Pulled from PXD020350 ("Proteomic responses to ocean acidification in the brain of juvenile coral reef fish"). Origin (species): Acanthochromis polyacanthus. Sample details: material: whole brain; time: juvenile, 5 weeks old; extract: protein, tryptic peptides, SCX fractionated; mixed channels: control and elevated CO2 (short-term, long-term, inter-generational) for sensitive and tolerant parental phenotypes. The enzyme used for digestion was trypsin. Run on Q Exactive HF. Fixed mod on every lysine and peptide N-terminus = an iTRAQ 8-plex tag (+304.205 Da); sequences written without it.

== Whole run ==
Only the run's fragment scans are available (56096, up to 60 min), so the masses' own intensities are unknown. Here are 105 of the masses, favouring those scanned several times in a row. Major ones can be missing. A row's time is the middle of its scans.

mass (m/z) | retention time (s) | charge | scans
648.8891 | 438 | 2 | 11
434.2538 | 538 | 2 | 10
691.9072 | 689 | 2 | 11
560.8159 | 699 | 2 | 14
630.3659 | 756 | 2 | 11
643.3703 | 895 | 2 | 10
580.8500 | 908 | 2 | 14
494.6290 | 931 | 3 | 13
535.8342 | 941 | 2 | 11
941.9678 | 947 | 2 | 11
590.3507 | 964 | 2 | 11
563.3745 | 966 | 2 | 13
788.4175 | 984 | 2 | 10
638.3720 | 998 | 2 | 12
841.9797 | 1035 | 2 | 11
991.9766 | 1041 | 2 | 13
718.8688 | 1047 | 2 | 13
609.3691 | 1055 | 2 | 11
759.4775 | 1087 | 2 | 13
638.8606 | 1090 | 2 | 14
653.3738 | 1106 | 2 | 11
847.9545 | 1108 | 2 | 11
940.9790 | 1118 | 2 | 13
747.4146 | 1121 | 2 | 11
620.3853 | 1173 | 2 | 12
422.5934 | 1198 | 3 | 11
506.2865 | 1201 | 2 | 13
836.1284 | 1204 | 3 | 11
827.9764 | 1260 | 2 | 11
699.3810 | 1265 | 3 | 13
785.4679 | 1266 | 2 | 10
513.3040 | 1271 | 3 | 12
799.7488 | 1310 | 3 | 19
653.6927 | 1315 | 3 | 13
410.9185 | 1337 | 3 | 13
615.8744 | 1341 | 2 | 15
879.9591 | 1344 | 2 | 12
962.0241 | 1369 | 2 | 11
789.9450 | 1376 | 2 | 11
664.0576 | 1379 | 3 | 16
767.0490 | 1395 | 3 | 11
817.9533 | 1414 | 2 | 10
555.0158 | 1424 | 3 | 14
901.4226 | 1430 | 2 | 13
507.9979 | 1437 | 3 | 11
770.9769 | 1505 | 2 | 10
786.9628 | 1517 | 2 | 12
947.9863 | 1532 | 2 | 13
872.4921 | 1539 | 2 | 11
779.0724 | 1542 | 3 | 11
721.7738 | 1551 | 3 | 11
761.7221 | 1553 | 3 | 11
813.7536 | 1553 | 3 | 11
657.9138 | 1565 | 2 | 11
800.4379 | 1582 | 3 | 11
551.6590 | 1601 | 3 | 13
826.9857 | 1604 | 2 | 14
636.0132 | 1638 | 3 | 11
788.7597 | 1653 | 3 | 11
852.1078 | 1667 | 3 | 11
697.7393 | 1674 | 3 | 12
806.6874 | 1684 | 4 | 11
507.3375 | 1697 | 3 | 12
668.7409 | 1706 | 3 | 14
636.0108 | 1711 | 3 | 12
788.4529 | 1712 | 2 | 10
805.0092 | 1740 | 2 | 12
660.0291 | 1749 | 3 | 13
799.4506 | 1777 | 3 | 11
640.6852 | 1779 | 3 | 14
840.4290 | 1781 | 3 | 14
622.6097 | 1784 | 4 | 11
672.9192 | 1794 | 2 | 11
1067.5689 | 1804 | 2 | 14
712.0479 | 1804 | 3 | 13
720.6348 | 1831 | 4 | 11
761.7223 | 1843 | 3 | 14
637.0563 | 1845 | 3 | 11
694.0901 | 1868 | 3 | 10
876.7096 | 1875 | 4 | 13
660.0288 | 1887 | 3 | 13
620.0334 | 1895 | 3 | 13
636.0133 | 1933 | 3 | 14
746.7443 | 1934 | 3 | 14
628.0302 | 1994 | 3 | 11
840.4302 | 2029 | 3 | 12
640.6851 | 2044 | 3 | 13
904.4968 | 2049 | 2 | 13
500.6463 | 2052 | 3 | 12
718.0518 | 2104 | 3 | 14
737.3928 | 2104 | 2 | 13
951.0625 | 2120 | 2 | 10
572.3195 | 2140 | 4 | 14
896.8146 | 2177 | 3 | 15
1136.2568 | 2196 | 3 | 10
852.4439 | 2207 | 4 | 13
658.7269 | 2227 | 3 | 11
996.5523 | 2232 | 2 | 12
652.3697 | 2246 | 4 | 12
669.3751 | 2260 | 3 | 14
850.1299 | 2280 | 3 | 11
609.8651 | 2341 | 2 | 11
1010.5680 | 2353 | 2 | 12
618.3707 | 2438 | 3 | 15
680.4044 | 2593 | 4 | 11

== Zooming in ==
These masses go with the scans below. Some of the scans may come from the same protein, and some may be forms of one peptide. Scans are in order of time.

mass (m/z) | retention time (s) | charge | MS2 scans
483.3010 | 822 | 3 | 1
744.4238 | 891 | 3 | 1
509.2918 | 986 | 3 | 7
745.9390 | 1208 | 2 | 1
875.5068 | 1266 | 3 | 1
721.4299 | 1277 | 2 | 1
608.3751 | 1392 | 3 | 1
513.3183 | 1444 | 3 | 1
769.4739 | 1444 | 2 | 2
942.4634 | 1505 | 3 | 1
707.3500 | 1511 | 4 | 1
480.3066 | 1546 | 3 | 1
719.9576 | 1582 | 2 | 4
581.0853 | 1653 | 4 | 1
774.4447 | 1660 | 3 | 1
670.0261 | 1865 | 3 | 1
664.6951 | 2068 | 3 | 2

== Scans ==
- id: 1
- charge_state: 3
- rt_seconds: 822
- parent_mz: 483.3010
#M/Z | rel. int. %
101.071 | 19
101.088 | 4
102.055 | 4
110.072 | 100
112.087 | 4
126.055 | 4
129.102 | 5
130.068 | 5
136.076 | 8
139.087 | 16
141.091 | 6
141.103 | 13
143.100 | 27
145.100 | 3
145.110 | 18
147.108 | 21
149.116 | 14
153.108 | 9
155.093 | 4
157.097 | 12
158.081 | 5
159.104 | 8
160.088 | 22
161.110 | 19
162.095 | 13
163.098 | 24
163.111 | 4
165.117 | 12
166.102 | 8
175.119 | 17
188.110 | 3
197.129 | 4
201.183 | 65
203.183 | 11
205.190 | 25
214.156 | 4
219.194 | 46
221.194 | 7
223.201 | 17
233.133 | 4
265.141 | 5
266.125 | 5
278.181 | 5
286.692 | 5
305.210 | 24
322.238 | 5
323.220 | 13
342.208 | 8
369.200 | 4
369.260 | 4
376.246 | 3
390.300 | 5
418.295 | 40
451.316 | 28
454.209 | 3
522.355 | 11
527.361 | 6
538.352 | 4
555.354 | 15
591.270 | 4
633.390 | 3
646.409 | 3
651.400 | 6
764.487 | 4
Best candidate: IHQLEAK at M+1 (98%)
From: Asparagine--tRNA ligase, cytoplasmic (A0A3Q1FFD3)
Peak labels: 101.07 imm. Q; 102.06 imm. E; 110.07 imm. H; 278.18 b2^2; 305.21 tag ion; 342.21 b3^2; 390.30 a1; 418.30 b1; 451.32 y1; 522.36 y2; 527.36 a2; 555.35 b2; 633.39 y3-H2O; 651.40 y3; 764.49 y4

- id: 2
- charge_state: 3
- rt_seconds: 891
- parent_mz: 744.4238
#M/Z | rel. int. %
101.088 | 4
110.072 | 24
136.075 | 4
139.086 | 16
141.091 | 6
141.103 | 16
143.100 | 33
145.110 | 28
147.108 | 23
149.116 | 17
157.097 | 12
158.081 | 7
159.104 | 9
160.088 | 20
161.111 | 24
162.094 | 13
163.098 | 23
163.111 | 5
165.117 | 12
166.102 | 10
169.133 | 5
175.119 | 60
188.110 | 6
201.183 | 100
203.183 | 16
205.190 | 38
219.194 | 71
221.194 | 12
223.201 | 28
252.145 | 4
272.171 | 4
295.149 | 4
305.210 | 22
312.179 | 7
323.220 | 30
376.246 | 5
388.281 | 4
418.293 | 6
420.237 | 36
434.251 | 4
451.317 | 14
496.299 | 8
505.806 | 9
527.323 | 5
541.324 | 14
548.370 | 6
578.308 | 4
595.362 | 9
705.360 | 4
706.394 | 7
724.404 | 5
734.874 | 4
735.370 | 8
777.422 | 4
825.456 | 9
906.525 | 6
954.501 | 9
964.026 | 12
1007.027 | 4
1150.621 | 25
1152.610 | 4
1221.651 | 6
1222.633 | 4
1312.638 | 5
Best candidate: DTGKAPVETEVAIHR (99%)
From: Small ribosomal subunit protein uS10 (A0A3Q1EZU0)
Peak labels: 110.07 imm. H; 175.12 y1; 295.15 y2-NH3; 305.21 tag ion; 312.18 y2; 420.24 b1; 496.30 y4; 505.81 b4^2; 541.32 b5^2; 578.31 b3; 595.36 y5; 706.39 y6-H2O; 724.40 y6; 825.46 y7; 906.53 y14^2; 954.50 y8; 1150.62 y10; 1221.65 y11

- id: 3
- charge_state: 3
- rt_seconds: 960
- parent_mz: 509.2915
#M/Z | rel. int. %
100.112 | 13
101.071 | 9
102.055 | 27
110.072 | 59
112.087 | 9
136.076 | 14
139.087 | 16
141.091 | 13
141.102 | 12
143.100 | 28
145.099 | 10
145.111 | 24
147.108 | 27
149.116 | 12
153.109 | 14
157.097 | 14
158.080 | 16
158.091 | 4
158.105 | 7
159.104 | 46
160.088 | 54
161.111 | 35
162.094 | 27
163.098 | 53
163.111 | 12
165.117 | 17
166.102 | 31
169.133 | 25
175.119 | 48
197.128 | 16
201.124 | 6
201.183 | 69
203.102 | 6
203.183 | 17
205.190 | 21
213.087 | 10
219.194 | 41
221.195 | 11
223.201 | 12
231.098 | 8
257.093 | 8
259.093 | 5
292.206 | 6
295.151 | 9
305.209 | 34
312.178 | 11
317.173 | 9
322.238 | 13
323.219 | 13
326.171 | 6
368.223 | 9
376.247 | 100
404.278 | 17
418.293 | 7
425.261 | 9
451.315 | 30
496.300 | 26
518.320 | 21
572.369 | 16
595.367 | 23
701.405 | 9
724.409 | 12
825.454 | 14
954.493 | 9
Compared with scan 2, this peptide measures about 705.40 Da lighter. The peaks in common include that scan's y1, y2, y4, y5, y6, y7 and y8.
Best candidate: APVETEVAIHR (99%)
From: Small ribosomal subunit protein uS10 (A0A3Q1EZU0)
Peak labels: 102.06 imm. E; 110.07 imm. H; 112.09 imm. R-NH3; 158.09 y1-NH3; 175.12 y1; 295.15 y2-NH3; 305.21 tag ion; 312.18 y2; 326.17 PVE internal; 376.25 b1; 425.26 y3; 496.30 y4; 572.37 b3; 595.37 y5; 701.41 b4; 724.41 y6; 825.45 y7; 954.49 y8

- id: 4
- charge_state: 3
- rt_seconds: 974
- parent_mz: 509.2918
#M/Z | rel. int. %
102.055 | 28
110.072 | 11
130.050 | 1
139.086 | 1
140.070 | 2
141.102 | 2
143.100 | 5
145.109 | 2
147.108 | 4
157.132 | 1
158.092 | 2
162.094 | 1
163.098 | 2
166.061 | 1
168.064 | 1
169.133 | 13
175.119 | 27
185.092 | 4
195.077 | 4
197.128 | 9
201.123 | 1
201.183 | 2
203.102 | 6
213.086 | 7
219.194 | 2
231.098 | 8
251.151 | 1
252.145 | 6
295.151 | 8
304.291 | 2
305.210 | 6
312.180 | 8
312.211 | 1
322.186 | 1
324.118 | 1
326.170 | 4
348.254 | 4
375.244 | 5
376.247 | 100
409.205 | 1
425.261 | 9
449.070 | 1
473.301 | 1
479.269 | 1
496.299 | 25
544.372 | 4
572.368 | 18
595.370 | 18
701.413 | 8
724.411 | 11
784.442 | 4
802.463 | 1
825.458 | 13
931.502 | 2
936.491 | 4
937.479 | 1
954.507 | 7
The same precursor as scan 3 and at about the same time. Recurring here: that scan's y1, y2, y3, y4, y5, y6, y7 and y8.
Best candidate: APVETEVAIHR (99%)
From: Small ribosomal subunit protein uS10 (A0A3Q1EZU0)
Peak labels: 102.06 imm. E; 110.07 imm. H; 158.09 y1-NH3; 169.13 PV-CO internal; 175.12 y1; 197.13 PV internal; 203.10 ET-CO internal; 213.09 ET-H2O internal; 231.10 ET internal; 251.15 IH internal; 295.15 y2-NH3; 312.18 y2; 322.19 AIH internal; 326.17 PVE internal; 348.25 a1; 376.25 b1; 425.26 y3; 473.30 b2; 479.27 y4-NH3; 496.30 y4; 544.37 a3; 572.37 b3; 595.37 y5; 701.41 b4; 724.41 y6; 784.44 b5-H2O; 802.46 b5; 825.46 y7; 931.50 b6; 936.49 y8-H2O; 937.48 y8-NH3; 954.51 y8

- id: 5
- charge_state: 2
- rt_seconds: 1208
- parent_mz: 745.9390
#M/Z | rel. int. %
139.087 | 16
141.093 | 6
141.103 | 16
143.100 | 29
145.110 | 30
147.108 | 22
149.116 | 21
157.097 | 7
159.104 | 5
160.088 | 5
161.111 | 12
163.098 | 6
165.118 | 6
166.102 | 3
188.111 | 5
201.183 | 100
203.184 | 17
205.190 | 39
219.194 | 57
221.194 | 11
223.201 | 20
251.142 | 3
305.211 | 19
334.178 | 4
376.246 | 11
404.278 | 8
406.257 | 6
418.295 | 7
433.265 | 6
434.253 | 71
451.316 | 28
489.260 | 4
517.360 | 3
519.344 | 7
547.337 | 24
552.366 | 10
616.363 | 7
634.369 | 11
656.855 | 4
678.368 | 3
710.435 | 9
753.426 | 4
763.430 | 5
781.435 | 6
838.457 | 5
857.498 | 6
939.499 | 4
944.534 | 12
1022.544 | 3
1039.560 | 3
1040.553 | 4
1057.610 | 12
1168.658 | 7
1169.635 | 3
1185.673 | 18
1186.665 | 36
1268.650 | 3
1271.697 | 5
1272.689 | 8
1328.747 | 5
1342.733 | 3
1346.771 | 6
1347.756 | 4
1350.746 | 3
Best candidate: EISFGTTK (99%)
From: T-complex protein 1 subunit epsilon (A0A3Q1GZA4)
Peak labels: 305.21 tag ion; 406.26 a1; 434.25 b1; 451.32 y1; 519.34 a2; 547.34 b2; 552.37 y2; 616.36 b3-H2O; 634.37 b3; 710.44 y4; 763.43 b4-H2O; 781.44 b4; 838.46 b5; 857.50 y5; 939.50 b6; 944.53 y6; 1022.54 b7-H2O; 1040.55 b7; 1057.61 y7

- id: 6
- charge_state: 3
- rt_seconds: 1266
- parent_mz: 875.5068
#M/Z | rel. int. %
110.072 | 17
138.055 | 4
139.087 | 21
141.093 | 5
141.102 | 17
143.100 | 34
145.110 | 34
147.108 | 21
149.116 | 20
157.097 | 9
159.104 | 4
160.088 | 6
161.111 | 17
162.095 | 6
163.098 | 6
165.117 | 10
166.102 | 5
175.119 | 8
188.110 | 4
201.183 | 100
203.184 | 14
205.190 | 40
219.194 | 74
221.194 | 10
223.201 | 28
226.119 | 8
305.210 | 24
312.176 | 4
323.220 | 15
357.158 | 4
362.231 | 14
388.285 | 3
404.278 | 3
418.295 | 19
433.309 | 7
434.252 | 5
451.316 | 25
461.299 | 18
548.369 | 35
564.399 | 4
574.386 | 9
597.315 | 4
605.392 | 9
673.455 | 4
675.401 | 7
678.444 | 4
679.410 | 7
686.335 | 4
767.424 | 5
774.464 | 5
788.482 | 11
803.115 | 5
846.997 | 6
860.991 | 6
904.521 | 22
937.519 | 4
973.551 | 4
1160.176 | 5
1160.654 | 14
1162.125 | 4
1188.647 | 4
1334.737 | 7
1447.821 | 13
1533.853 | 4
Best candidate: GVIVDKEFSHPQMPK (99%)
From: T-complex protein 1 subunit epsilon (A0A3Q1GZA4)
Peak labels: 110.07 imm. H; 305.21 tag ion; 357.16 PQM internal; 362.23 b1; 433.31 a2; 451.32 y1; 461.30 b2; 548.37 y2; 574.39 b3; 673.46 b4; 679.41 y3; 788.48 b5; 860.99 b10^2; 904.52 y5; 973.55 b12^2

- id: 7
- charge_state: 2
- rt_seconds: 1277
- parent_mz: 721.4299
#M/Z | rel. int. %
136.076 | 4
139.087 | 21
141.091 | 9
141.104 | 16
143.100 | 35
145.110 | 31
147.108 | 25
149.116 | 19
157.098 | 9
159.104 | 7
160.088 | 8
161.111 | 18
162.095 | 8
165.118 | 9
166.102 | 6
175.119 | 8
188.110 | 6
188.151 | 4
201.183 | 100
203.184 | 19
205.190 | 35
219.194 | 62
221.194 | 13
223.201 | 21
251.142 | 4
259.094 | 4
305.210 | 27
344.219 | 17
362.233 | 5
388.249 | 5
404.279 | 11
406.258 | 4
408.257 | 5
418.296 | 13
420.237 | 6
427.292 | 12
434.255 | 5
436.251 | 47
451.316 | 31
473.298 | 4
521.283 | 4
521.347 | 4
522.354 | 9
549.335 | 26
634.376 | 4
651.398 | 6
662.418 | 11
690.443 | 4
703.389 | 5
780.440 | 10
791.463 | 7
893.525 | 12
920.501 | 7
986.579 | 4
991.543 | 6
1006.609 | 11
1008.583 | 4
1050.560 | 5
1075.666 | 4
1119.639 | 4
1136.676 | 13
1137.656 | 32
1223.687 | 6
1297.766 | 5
Best candidate: MIIEEAK (99%)
From: T-complex protein 1 subunit epsilon (A0A3Q1GZA4)
Peak labels: 305.21 tag ion; 408.26 a1; 436.25 b1; 451.32 y1; 521.35 a2; 522.35 y2; 549.34 b2; 634.38 y3-NH3; 651.40 y3; 662.42 b3; 780.44 y4; 791.46 b4; 893.53 y5; 920.50 b5; 991.54 b6; 1006.61 y6

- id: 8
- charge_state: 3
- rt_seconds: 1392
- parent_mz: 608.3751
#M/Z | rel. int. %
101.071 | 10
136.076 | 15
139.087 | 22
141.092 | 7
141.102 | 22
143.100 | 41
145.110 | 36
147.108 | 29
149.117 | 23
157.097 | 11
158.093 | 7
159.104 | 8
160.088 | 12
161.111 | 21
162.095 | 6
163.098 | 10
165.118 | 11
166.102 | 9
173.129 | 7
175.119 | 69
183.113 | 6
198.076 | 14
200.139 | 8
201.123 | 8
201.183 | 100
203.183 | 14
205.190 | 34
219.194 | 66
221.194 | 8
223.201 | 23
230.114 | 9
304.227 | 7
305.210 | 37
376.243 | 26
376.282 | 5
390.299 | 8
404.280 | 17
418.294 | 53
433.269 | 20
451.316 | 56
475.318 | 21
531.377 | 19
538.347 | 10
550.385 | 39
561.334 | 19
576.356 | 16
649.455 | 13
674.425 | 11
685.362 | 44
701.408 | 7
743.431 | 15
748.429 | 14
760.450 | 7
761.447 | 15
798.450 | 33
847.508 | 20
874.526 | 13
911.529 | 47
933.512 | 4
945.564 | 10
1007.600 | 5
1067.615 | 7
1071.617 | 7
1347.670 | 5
Best candidate: QQISLATQVVK (99%)
From: T-complex protein 1 subunit epsilon (A0A3Q1GZA4)
Peak labels: 101.07 imm. Q; 305.21 tag ion; 433.27 b1; 451.32 y1; 550.39 y2; 561.33 b2; 649.46 y3; 743.43 b4-H2O; 761.45 b4; 874.53 b5; 945.56 b6

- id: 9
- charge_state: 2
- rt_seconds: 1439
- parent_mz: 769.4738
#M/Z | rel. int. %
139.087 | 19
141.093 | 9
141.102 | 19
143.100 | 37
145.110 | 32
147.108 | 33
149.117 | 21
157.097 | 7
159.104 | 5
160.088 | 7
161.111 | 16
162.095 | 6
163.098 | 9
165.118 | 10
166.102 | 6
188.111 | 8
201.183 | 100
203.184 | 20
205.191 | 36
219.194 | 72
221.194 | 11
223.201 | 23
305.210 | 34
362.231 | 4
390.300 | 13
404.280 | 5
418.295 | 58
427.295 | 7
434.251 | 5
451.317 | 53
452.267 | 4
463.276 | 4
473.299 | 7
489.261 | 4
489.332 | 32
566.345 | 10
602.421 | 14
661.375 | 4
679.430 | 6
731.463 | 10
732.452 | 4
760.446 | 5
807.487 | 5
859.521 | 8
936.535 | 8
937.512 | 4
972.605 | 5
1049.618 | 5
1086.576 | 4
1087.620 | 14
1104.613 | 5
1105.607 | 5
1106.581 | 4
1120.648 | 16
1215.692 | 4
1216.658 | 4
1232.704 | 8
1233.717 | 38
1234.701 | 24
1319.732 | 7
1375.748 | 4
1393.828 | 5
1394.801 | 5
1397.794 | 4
Best candidate: IAIEQLDK (99%)
From: T-complex protein 1 subunit epsilon (A0A3Q1GZA4)
Peak labels: 305.21 tag ion; 390.30 a1; 418.30 b1; 451.32 y1; 489.33 b2; 566.35 y2; 602.42 b3; 679.43 y3; 731.46 b4; 807.49 y4; 859.52 b5; 936.54 y5; 972.61 b6; 1049.62 y6; 1087.62 b7; 1120.65 y7

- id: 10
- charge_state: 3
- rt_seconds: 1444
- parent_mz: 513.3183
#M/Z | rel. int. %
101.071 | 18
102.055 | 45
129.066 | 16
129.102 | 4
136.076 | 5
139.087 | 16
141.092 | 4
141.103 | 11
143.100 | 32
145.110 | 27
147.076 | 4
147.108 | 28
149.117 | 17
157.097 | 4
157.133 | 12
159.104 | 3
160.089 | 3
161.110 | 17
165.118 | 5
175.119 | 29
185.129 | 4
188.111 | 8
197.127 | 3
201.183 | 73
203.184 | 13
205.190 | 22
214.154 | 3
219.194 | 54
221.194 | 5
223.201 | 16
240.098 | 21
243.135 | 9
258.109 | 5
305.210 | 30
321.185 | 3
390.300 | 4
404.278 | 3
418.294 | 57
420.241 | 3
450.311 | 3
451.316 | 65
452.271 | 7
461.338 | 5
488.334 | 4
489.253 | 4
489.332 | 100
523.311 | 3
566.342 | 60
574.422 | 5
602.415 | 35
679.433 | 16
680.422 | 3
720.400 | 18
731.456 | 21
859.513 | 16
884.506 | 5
Same neutral mass as scan 9, at another charge and at about the same time. Shared peaks include that scan's b1, b2, b3, b4, b5, y1 and y2.
Best candidate: IAIEQLDK (99%)
From: T-complex protein 1 subunit epsilon (A0A3Q1GZA4)
Peak labels: 101.07 imm. Q; 102.06 imm. E; 305.21 tag ion; 390.30 a1; 418.29 b1; 451.32 y1; 461.34 a2; 489.33 b2; 566.34 y2; 574.42 a3; 602.42 b3; 731.46 b4; 859.51 b5

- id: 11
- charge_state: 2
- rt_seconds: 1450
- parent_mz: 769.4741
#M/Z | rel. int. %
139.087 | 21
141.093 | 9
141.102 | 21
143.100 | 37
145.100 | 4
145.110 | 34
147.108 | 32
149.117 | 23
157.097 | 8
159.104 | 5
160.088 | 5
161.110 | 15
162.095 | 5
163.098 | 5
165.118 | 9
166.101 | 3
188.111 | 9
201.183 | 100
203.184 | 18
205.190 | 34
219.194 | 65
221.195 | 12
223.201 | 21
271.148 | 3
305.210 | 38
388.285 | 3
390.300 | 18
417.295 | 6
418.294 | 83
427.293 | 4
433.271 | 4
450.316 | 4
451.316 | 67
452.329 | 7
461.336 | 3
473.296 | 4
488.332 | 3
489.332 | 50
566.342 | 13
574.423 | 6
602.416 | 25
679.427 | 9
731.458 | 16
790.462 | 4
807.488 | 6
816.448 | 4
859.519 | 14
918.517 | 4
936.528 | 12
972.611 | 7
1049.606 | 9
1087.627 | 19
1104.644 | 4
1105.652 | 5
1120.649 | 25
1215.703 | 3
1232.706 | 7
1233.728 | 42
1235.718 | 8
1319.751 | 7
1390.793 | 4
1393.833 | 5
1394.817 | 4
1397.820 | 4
The same neutral mass as scan 10, at another charge and at about the same time. Recurring here: that scan's b1, b2, b3, b4, b5, y1 and y2.
Best candidate: IAIEQLDK (99%)
From: T-complex protein 1 subunit epsilon (A0A3Q1GZA4)
Peak labels: 305.21 tag ion; 390.30 a1; 418.29 b1; 451.32 y1; 461.34 a2; 489.33 b2; 566.34 y2; 574.42 a3; 602.42 b3; 679.43 y3; 731.46 b4; 790.46 y4-NH3; 807.49 y4; 859.52 b5; 918.52 y5-H2O; 936.53 y5; 1049.61 y6; 1087.63 b7; 1120.65 y7

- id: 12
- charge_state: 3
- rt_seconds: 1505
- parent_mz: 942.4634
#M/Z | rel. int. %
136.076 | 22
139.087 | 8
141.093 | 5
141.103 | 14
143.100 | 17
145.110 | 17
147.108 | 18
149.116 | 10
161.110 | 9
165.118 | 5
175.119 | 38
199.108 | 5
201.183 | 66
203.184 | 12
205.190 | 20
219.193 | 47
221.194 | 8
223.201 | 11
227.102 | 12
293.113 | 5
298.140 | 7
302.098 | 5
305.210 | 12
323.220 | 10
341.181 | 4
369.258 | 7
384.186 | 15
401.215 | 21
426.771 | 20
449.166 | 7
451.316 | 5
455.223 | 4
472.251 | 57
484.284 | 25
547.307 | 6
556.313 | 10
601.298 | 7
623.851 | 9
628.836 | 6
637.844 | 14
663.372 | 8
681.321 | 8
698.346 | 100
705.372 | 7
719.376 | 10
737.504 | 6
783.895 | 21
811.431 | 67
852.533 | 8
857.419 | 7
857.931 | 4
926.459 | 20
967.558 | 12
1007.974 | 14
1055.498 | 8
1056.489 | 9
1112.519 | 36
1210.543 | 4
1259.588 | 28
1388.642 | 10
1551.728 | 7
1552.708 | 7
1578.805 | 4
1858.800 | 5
Best candidate: KDDGSYYEFGEDIPEAPER (99%)
From: Asparagine--tRNA ligase, cytoplasmic (A0A3Q1FFD3)
Peak labels: 136.08 imm. Y; 175.12 y1; 199.11 PE-CO internal; 227.10 PE internal; 293.11 YE internal; 298.14 PEA internal; 302.10 GED internal; 305.21 tag ion; 369.26 b1^2; 384.19 y3-NH3; 401.22 y3; 426.77 b2^2; 449.17 FGED internal; 455.22 y4-NH3; 472.25 y4; 484.28 b3^2; 547.31 b5-H2O^2; 556.31 b5^2; 601.30 y5; 628.84 b6-H2O^2; 637.84 b6^2; 681.32 y6-NH3; 698.35 y6; 719.38 b7^2; 737.50 b1; 783.90 b8^2; 811.43 y7; 852.53 b2; 857.42 b9^2; 926.46 y8; 967.56 b3; 1007.97 b12^2; 1055.50 y9; 1112.52 y10; 1259.59 y11; 1388.64 y12; 1858.80 y16

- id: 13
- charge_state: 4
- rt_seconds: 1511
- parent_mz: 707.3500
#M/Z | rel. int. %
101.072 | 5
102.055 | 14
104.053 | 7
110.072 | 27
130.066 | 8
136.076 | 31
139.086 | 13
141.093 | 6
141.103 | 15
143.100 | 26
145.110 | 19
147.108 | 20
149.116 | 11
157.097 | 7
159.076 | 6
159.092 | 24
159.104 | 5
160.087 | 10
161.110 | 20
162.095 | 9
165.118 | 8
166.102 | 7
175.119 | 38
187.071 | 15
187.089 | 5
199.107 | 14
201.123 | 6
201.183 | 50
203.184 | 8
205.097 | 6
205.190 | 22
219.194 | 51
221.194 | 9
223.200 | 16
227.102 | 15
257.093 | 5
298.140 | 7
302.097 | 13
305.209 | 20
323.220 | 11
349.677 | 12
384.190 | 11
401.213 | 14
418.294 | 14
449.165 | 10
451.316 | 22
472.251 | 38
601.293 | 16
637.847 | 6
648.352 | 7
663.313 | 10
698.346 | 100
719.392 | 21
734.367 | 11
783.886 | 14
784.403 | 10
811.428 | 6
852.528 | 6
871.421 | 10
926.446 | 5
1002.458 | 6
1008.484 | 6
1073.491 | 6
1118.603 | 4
Best candidate: KDDGSYYEFGEDIPEAPER at M+1 (99%)
From: Asparagine--tRNA ligase, cytoplasmic (A0A3Q1FFD3)
Peak labels: 102.06 imm. E; 136.08 imm. Y; 175.12 y1; 298.14 PEA internal; 302.10 GED internal; 305.21 tag ion; 349.68 y6^2; 384.19 y3-NH3; 401.21 y3; 449.17 FGED internal; 472.25 y4; 601.29 y5; 637.85 b6^2; 698.35 y6; 811.43 y7; 852.53 b2; 926.45 y8

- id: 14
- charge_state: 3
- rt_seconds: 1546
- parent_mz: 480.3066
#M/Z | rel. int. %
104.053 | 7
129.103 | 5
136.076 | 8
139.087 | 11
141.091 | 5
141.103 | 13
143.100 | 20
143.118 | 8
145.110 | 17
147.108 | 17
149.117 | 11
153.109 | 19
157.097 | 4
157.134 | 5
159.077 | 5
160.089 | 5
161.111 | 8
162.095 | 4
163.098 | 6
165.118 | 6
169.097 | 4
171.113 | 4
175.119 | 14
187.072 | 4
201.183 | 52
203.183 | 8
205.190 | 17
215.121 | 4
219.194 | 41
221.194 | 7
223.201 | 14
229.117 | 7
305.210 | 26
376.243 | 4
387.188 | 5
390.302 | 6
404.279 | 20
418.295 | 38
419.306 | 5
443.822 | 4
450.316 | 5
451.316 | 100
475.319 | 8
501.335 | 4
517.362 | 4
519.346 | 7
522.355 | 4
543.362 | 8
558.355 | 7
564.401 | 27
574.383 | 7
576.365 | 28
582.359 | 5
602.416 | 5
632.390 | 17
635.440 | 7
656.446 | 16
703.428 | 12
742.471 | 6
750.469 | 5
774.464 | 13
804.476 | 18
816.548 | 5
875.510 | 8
Best candidate: LTGIDALK (99%)
From: T-complex protein 1 subunit epsilon (A0A3Q1GZA4)
Peak labels: 305.21 tag ion; 387.19 TGID internal; 390.30 a1; 418.30 b1; 451.32 y1; 501.34 b2-H2O; 519.35 b2; 558.36 b3-H2O; 564.40 y2; 576.37 b3; 635.44 y3; 750.47 y4; 804.48 b5; 875.51 b6

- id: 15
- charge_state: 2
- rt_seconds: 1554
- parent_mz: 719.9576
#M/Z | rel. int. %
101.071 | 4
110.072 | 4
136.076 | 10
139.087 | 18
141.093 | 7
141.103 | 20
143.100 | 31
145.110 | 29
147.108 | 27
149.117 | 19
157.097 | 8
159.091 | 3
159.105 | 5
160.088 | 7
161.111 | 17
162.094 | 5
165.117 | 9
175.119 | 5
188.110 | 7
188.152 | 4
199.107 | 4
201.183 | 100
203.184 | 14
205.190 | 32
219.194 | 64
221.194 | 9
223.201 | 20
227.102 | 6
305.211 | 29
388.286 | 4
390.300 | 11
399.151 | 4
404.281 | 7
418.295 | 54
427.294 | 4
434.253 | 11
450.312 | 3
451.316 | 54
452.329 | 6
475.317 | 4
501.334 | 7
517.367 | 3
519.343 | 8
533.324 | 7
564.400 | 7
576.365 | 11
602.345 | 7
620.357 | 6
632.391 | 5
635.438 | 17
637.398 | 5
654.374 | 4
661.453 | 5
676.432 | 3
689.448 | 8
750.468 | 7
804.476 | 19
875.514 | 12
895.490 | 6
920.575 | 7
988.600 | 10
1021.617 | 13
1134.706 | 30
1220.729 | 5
The same neutral mass as scan 14, at another charge and at about the same time. Shared peaks include that scan's b2, b3, b5, b6, y1, y2, y3 and y4.
Best candidate: LTGIDALK (99%)
From: T-complex protein 1 subunit epsilon (A0A3Q1GZA4)
Peak labels: 305.21 tag ion; 390.30 a1; 418.30 b1; 451.32 y1; 501.33 b2-H2O; 519.34 b2; 564.40 y2; 576.37 b3; 635.44 y3; 661.45 a4; 689.45 b4; 750.47 y4; 804.48 b5; 875.51 b6; 920.58 y6; 988.60 b7; 1021.62 y7

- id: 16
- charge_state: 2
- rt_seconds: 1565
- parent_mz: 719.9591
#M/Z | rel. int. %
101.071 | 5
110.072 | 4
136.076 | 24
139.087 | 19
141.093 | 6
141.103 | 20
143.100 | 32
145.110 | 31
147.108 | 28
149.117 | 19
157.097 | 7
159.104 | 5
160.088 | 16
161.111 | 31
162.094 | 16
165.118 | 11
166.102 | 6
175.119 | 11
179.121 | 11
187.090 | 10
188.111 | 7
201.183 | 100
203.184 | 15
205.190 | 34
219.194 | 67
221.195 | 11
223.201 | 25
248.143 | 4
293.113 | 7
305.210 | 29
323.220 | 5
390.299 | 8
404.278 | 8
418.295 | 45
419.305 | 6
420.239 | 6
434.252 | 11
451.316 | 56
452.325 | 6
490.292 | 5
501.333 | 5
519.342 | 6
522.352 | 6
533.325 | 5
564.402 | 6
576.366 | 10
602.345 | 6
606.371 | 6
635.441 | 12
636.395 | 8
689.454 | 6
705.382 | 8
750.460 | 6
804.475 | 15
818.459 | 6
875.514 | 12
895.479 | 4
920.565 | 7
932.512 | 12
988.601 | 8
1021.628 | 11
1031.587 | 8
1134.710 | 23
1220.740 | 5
Same precursor as scan 15 and at about the same time. Recurring here: scan 15's b6, b7, y1, y2, y3, y4, y6 and y7.
Best candidate: LTGIDALK (99%)
From: T-complex protein 1 subunit epsilon (A0A3Q1GZA4)
Peak labels: 305.21 tag ion; 390.30 a1; 418.30 b1; 451.32 y1; 501.33 b2-H2O; 519.34 b2; 564.40 y2; 576.37 b3; 635.44 y3; 689.45 b4; 750.46 y4; 804.48 b5; 875.51 b6; 920.57 y6; 988.60 b7; 1021.63 y7

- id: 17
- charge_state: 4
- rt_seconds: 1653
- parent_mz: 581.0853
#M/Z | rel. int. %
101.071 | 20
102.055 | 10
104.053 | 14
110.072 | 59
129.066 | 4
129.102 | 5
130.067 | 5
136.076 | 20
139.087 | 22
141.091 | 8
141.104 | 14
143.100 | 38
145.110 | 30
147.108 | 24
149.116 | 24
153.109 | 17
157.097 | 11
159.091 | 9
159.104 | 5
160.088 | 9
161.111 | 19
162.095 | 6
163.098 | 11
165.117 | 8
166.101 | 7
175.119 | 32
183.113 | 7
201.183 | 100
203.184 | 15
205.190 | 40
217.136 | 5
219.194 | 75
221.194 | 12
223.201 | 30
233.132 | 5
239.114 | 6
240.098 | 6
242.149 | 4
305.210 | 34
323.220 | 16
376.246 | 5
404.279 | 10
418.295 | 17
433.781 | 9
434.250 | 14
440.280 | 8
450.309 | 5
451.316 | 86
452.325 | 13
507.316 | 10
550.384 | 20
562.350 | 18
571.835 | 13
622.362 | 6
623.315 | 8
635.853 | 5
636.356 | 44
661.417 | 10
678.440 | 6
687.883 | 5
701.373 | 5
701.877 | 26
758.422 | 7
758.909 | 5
Best candidate: EKFEEMIQQVK (99%)
From: T-complex protein 1 subunit epsilon (A0A3Q1GZA4)
Peak labels: 101.07 imm. Q; 102.06 imm. E; 104.05 imm. M; 305.21 tag ion; 433.78 b2^2; 434.25 b1; 451.32 y1; 507.32 b3^2; 550.38 y2; 571.84 b4^2; 636.36 b5^2; 661.42 y3-NH3; 678.44 y3; 701.88 b6^2; 758.42 b7^2

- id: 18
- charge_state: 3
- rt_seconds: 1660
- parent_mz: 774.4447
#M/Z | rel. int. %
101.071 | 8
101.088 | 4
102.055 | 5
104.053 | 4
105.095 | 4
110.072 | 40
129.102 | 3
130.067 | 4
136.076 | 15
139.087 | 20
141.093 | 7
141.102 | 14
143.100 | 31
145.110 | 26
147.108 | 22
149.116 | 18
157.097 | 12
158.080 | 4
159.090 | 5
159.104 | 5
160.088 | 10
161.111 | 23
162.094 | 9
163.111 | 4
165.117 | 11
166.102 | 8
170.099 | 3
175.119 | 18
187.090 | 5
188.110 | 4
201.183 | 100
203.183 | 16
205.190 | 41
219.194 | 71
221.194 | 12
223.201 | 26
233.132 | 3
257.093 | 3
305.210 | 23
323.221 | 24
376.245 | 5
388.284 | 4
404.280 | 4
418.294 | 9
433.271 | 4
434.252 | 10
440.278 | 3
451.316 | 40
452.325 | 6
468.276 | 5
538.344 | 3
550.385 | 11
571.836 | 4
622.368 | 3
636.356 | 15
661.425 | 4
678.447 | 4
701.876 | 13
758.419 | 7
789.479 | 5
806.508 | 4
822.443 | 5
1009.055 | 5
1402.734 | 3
Same neutral mass as scan 17, in a different charge state and at about the same time. Shared peaks include scan 17's b1, b4^2, b5^2, b6^2, b7^2, y1, y2 and y3.
Best candidate: EKFEEMIQQVK (99%)
From: T-complex protein 1 subunit epsilon (A0A3Q1GZA4)
Peak labels: 101.07 imm. Q; 102.06 imm. E; 104.05 imm. M; 305.21 tag ion; 434.25 b1; 451.32 y1; 550.39 y2; 571.84 b4^2; 636.36 b5^2; 661.43 y3-NH3; 678.45 y3; 701.88 b6^2; 758.42 b7^2; 789.48 y4-NH3; 806.51 y4; 822.44 b8^2; 1402.73 b6

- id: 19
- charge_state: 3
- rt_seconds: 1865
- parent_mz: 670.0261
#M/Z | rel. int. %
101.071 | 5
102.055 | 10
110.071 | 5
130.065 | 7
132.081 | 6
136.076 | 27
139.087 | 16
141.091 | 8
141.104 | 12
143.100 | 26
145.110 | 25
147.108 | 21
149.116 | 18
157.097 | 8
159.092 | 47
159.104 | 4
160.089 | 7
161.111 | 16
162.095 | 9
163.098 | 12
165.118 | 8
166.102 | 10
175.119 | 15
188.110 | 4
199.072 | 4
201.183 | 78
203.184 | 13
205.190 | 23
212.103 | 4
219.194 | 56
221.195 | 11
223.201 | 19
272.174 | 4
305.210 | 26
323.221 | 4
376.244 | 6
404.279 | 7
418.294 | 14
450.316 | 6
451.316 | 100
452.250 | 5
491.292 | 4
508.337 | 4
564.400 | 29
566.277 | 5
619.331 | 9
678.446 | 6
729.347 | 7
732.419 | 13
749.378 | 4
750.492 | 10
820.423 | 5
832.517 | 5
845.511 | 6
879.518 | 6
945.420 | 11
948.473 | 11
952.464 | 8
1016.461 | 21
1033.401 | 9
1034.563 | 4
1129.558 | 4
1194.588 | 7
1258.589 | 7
Best candidate: M[Oxidation]NYSEAIEWLK (99%)
From: Asparagine--tRNA ligase, cytoplasmic (A0A3Q1FFD3)
Peak labels: 102.06 imm. E; 136.08 imm. Y; 159.09 imm. W; 305.21 tag ion; 451.32 y1; 452.25 b1; 564.40 y2; 729.35 b3; 750.49 y3; 879.52 y4; 945.42 b5; 952.46 b6-CH4SO; 1016.46 b6; 1129.56 b7; 1194.59 b8-CH4SO; 1258.59 b8

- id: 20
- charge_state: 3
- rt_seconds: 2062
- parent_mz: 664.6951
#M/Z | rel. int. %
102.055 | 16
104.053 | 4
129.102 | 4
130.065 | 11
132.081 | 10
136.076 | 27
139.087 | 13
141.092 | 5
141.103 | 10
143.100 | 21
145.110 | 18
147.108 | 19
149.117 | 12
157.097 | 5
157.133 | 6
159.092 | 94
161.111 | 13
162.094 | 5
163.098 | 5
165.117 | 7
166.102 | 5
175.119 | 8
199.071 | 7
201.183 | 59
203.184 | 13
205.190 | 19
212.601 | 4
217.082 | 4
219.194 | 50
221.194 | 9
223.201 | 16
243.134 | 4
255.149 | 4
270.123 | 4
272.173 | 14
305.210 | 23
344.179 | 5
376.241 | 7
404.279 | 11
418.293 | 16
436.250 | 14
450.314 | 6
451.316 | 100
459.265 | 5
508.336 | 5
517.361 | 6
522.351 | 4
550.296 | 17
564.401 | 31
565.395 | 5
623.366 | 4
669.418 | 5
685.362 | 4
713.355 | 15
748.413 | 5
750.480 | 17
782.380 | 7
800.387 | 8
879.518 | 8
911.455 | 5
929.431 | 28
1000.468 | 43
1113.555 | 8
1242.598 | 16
Relative to scan 19, the neutral mass is about 15.99 Da lighter. Shared peaks include scan 19's y1, y2, y3 and y4. Shifted by that mass: scan 19's b1 to 436.25, b3 to 713.36, b5 to 929.43, b6 to 1000.47, b7 to 1113.56.
Best candidate: MNYSEAIEWLK (99%)
From: Asparagine--tRNA ligase, cytoplasmic (A0A3Q1FFD3)
Peak labels: 102.06 imm. E; 104.05 imm. M; 136.08 imm. Y; 159.09 imm. W; 199.07 SE-H2O internal; 217.08 SE internal; 243.13 IE internal; 305.21 tag ion; 436.25 b1; 451.32 y1; 550.30 b2; 564.40 y2; 685.36 a3; 713.36 b3; 750.48 y3; 782.38 b4-H2O; 800.39 b4; 879.52 y4; 929.43 b5; 1000.47 b6; 1113.56 b7; 1242.60 b8

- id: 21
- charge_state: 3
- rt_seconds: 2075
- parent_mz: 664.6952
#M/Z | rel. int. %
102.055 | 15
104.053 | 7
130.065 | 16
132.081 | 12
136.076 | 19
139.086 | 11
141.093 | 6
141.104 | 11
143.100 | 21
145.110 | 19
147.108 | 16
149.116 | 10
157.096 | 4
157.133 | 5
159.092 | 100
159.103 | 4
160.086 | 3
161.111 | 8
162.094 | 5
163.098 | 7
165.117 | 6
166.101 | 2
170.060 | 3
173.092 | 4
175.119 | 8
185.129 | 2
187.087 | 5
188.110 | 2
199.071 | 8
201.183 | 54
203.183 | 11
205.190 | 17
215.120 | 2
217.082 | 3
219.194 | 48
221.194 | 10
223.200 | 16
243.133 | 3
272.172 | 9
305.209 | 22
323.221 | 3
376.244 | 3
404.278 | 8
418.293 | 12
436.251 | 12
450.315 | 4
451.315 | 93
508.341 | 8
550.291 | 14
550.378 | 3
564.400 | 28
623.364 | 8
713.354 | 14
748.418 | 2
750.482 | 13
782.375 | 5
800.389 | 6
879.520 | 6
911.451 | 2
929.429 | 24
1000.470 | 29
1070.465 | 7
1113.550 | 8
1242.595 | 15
The same precursor as scan 20 and at about the same time. Recurring here: that scan's b5, b6, b7, b8, y1, y2, y3 and y4.
Best candidate: MNYSEAIEWLK (99%)
From: Asparagine--tRNA ligase, cytoplasmic (A0A3Q1FFD3)
Peak labels: 102.06 imm. E; 104.05 imm. M; 136.08 imm. Y; 157.13 AI-CO internal; 159.09 imm. W; 185.13 AI internal; 199.07 SE-H2O internal; 217.08 SE internal; 243.13 IE internal; 305.21 tag ion; 436.25 b1; 451.32 y1; 550.29 b2; 564.40 y2; 713.35 b3; 750.48 y3; 782.38 b4-H2O; 800.39 b4; 879.52 y4; 929.43 b5; 1000.47 b6; 1113.55 b7; 1242.60 b8

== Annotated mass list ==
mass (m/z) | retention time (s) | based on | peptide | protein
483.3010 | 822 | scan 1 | IHQLEAK at M+1 | Asparagine--tRNA ligase, cytoplasmic (A0A3Q1FFD3)
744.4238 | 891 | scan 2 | DTGKAPVETEVAIHR | Small ribosomal subunit protein uS10 (A0A3Q1EZU0)
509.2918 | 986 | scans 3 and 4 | APVETEVAIHR | Small ribosomal subunit protein uS10 (A0A3Q1EZU0)
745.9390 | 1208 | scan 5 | EISFGTTK | T-complex protein 1 subunit epsilon (A0A3Q1GZA4)
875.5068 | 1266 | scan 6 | GVIVDKEFSHPQMPK | T-complex protein 1 subunit epsilon (A0A3Q1GZA4)
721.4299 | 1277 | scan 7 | MIIEEAK | T-complex protein 1 subunit epsilon (A0A3Q1GZA4)
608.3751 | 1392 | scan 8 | QQISLATQVVK | T-complex protein 1 subunit epsilon (A0A3Q1GZA4)
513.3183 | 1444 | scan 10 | IAIEQLDK | T-complex protein 1 subunit epsilon (A0A3Q1GZA4)
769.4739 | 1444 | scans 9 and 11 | IAIEQLDK | T-complex protein 1 subunit epsilon (A0A3Q1GZA4)
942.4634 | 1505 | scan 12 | KDDGSYYEFGEDIPEAPER | Asparagine--tRNA ligase, cytoplasmic (A0A3Q1FFD3)
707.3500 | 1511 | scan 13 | KDDGSYYEFGEDIPEAPER at M+1 | Asparagine--tRNA ligase, cytoplasmic (A0A3Q1FFD3)
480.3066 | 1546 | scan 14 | LTGIDALK | T-complex protein 1 subunit epsilon (A0A3Q1GZA4)
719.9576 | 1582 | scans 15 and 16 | LTGIDALK | T-complex protein 1 subunit epsilon (A0A3Q1GZA4)
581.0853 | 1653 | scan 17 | EKFEEMIQQVK | T-complex protein 1 subunit epsilon (A0A3Q1GZA4)
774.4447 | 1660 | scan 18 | EKFEEMIQQVK | T-complex protein 1 subunit epsilon (A0A3Q1GZA4)
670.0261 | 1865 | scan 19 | M[Oxidation]NYSEAIEWLK | Asparagine--tRNA ligase, cytoplasmic (A0A3Q1FFD3)
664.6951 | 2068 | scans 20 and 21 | MNYSEAIEWLK | Asparagine--tRNA ligase, cytoplasmic (A0A3Q1FFD3)

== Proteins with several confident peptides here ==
- Scans 1, 12, 13, 19, 20 and 21: 3 peptides of Asparagine--tRNA ligase, cytoplasmic (A0A3Q1FFD3). These scans cover residues 112-118, 386-396 and 402-420 of its 543 residues.
- Scans 2, 3 and 4: 2 peptides of Small ribosomal subunit protein uS10 (A0A3Q1EZU0). These scans cover residues 5-19 of its 119 residues.
- Scans 5, 6, 7, 8, 9, 10, 11, 14, 15, 16, 17 and 18: 7 peptides of T-complex protein 1 subunit epsilon (A0A3Q1GZA4). These scans cover residues 28-35, 143-150, 227-241, 283-293, 361-368, 393-399 and 515-525 of its 541 residues.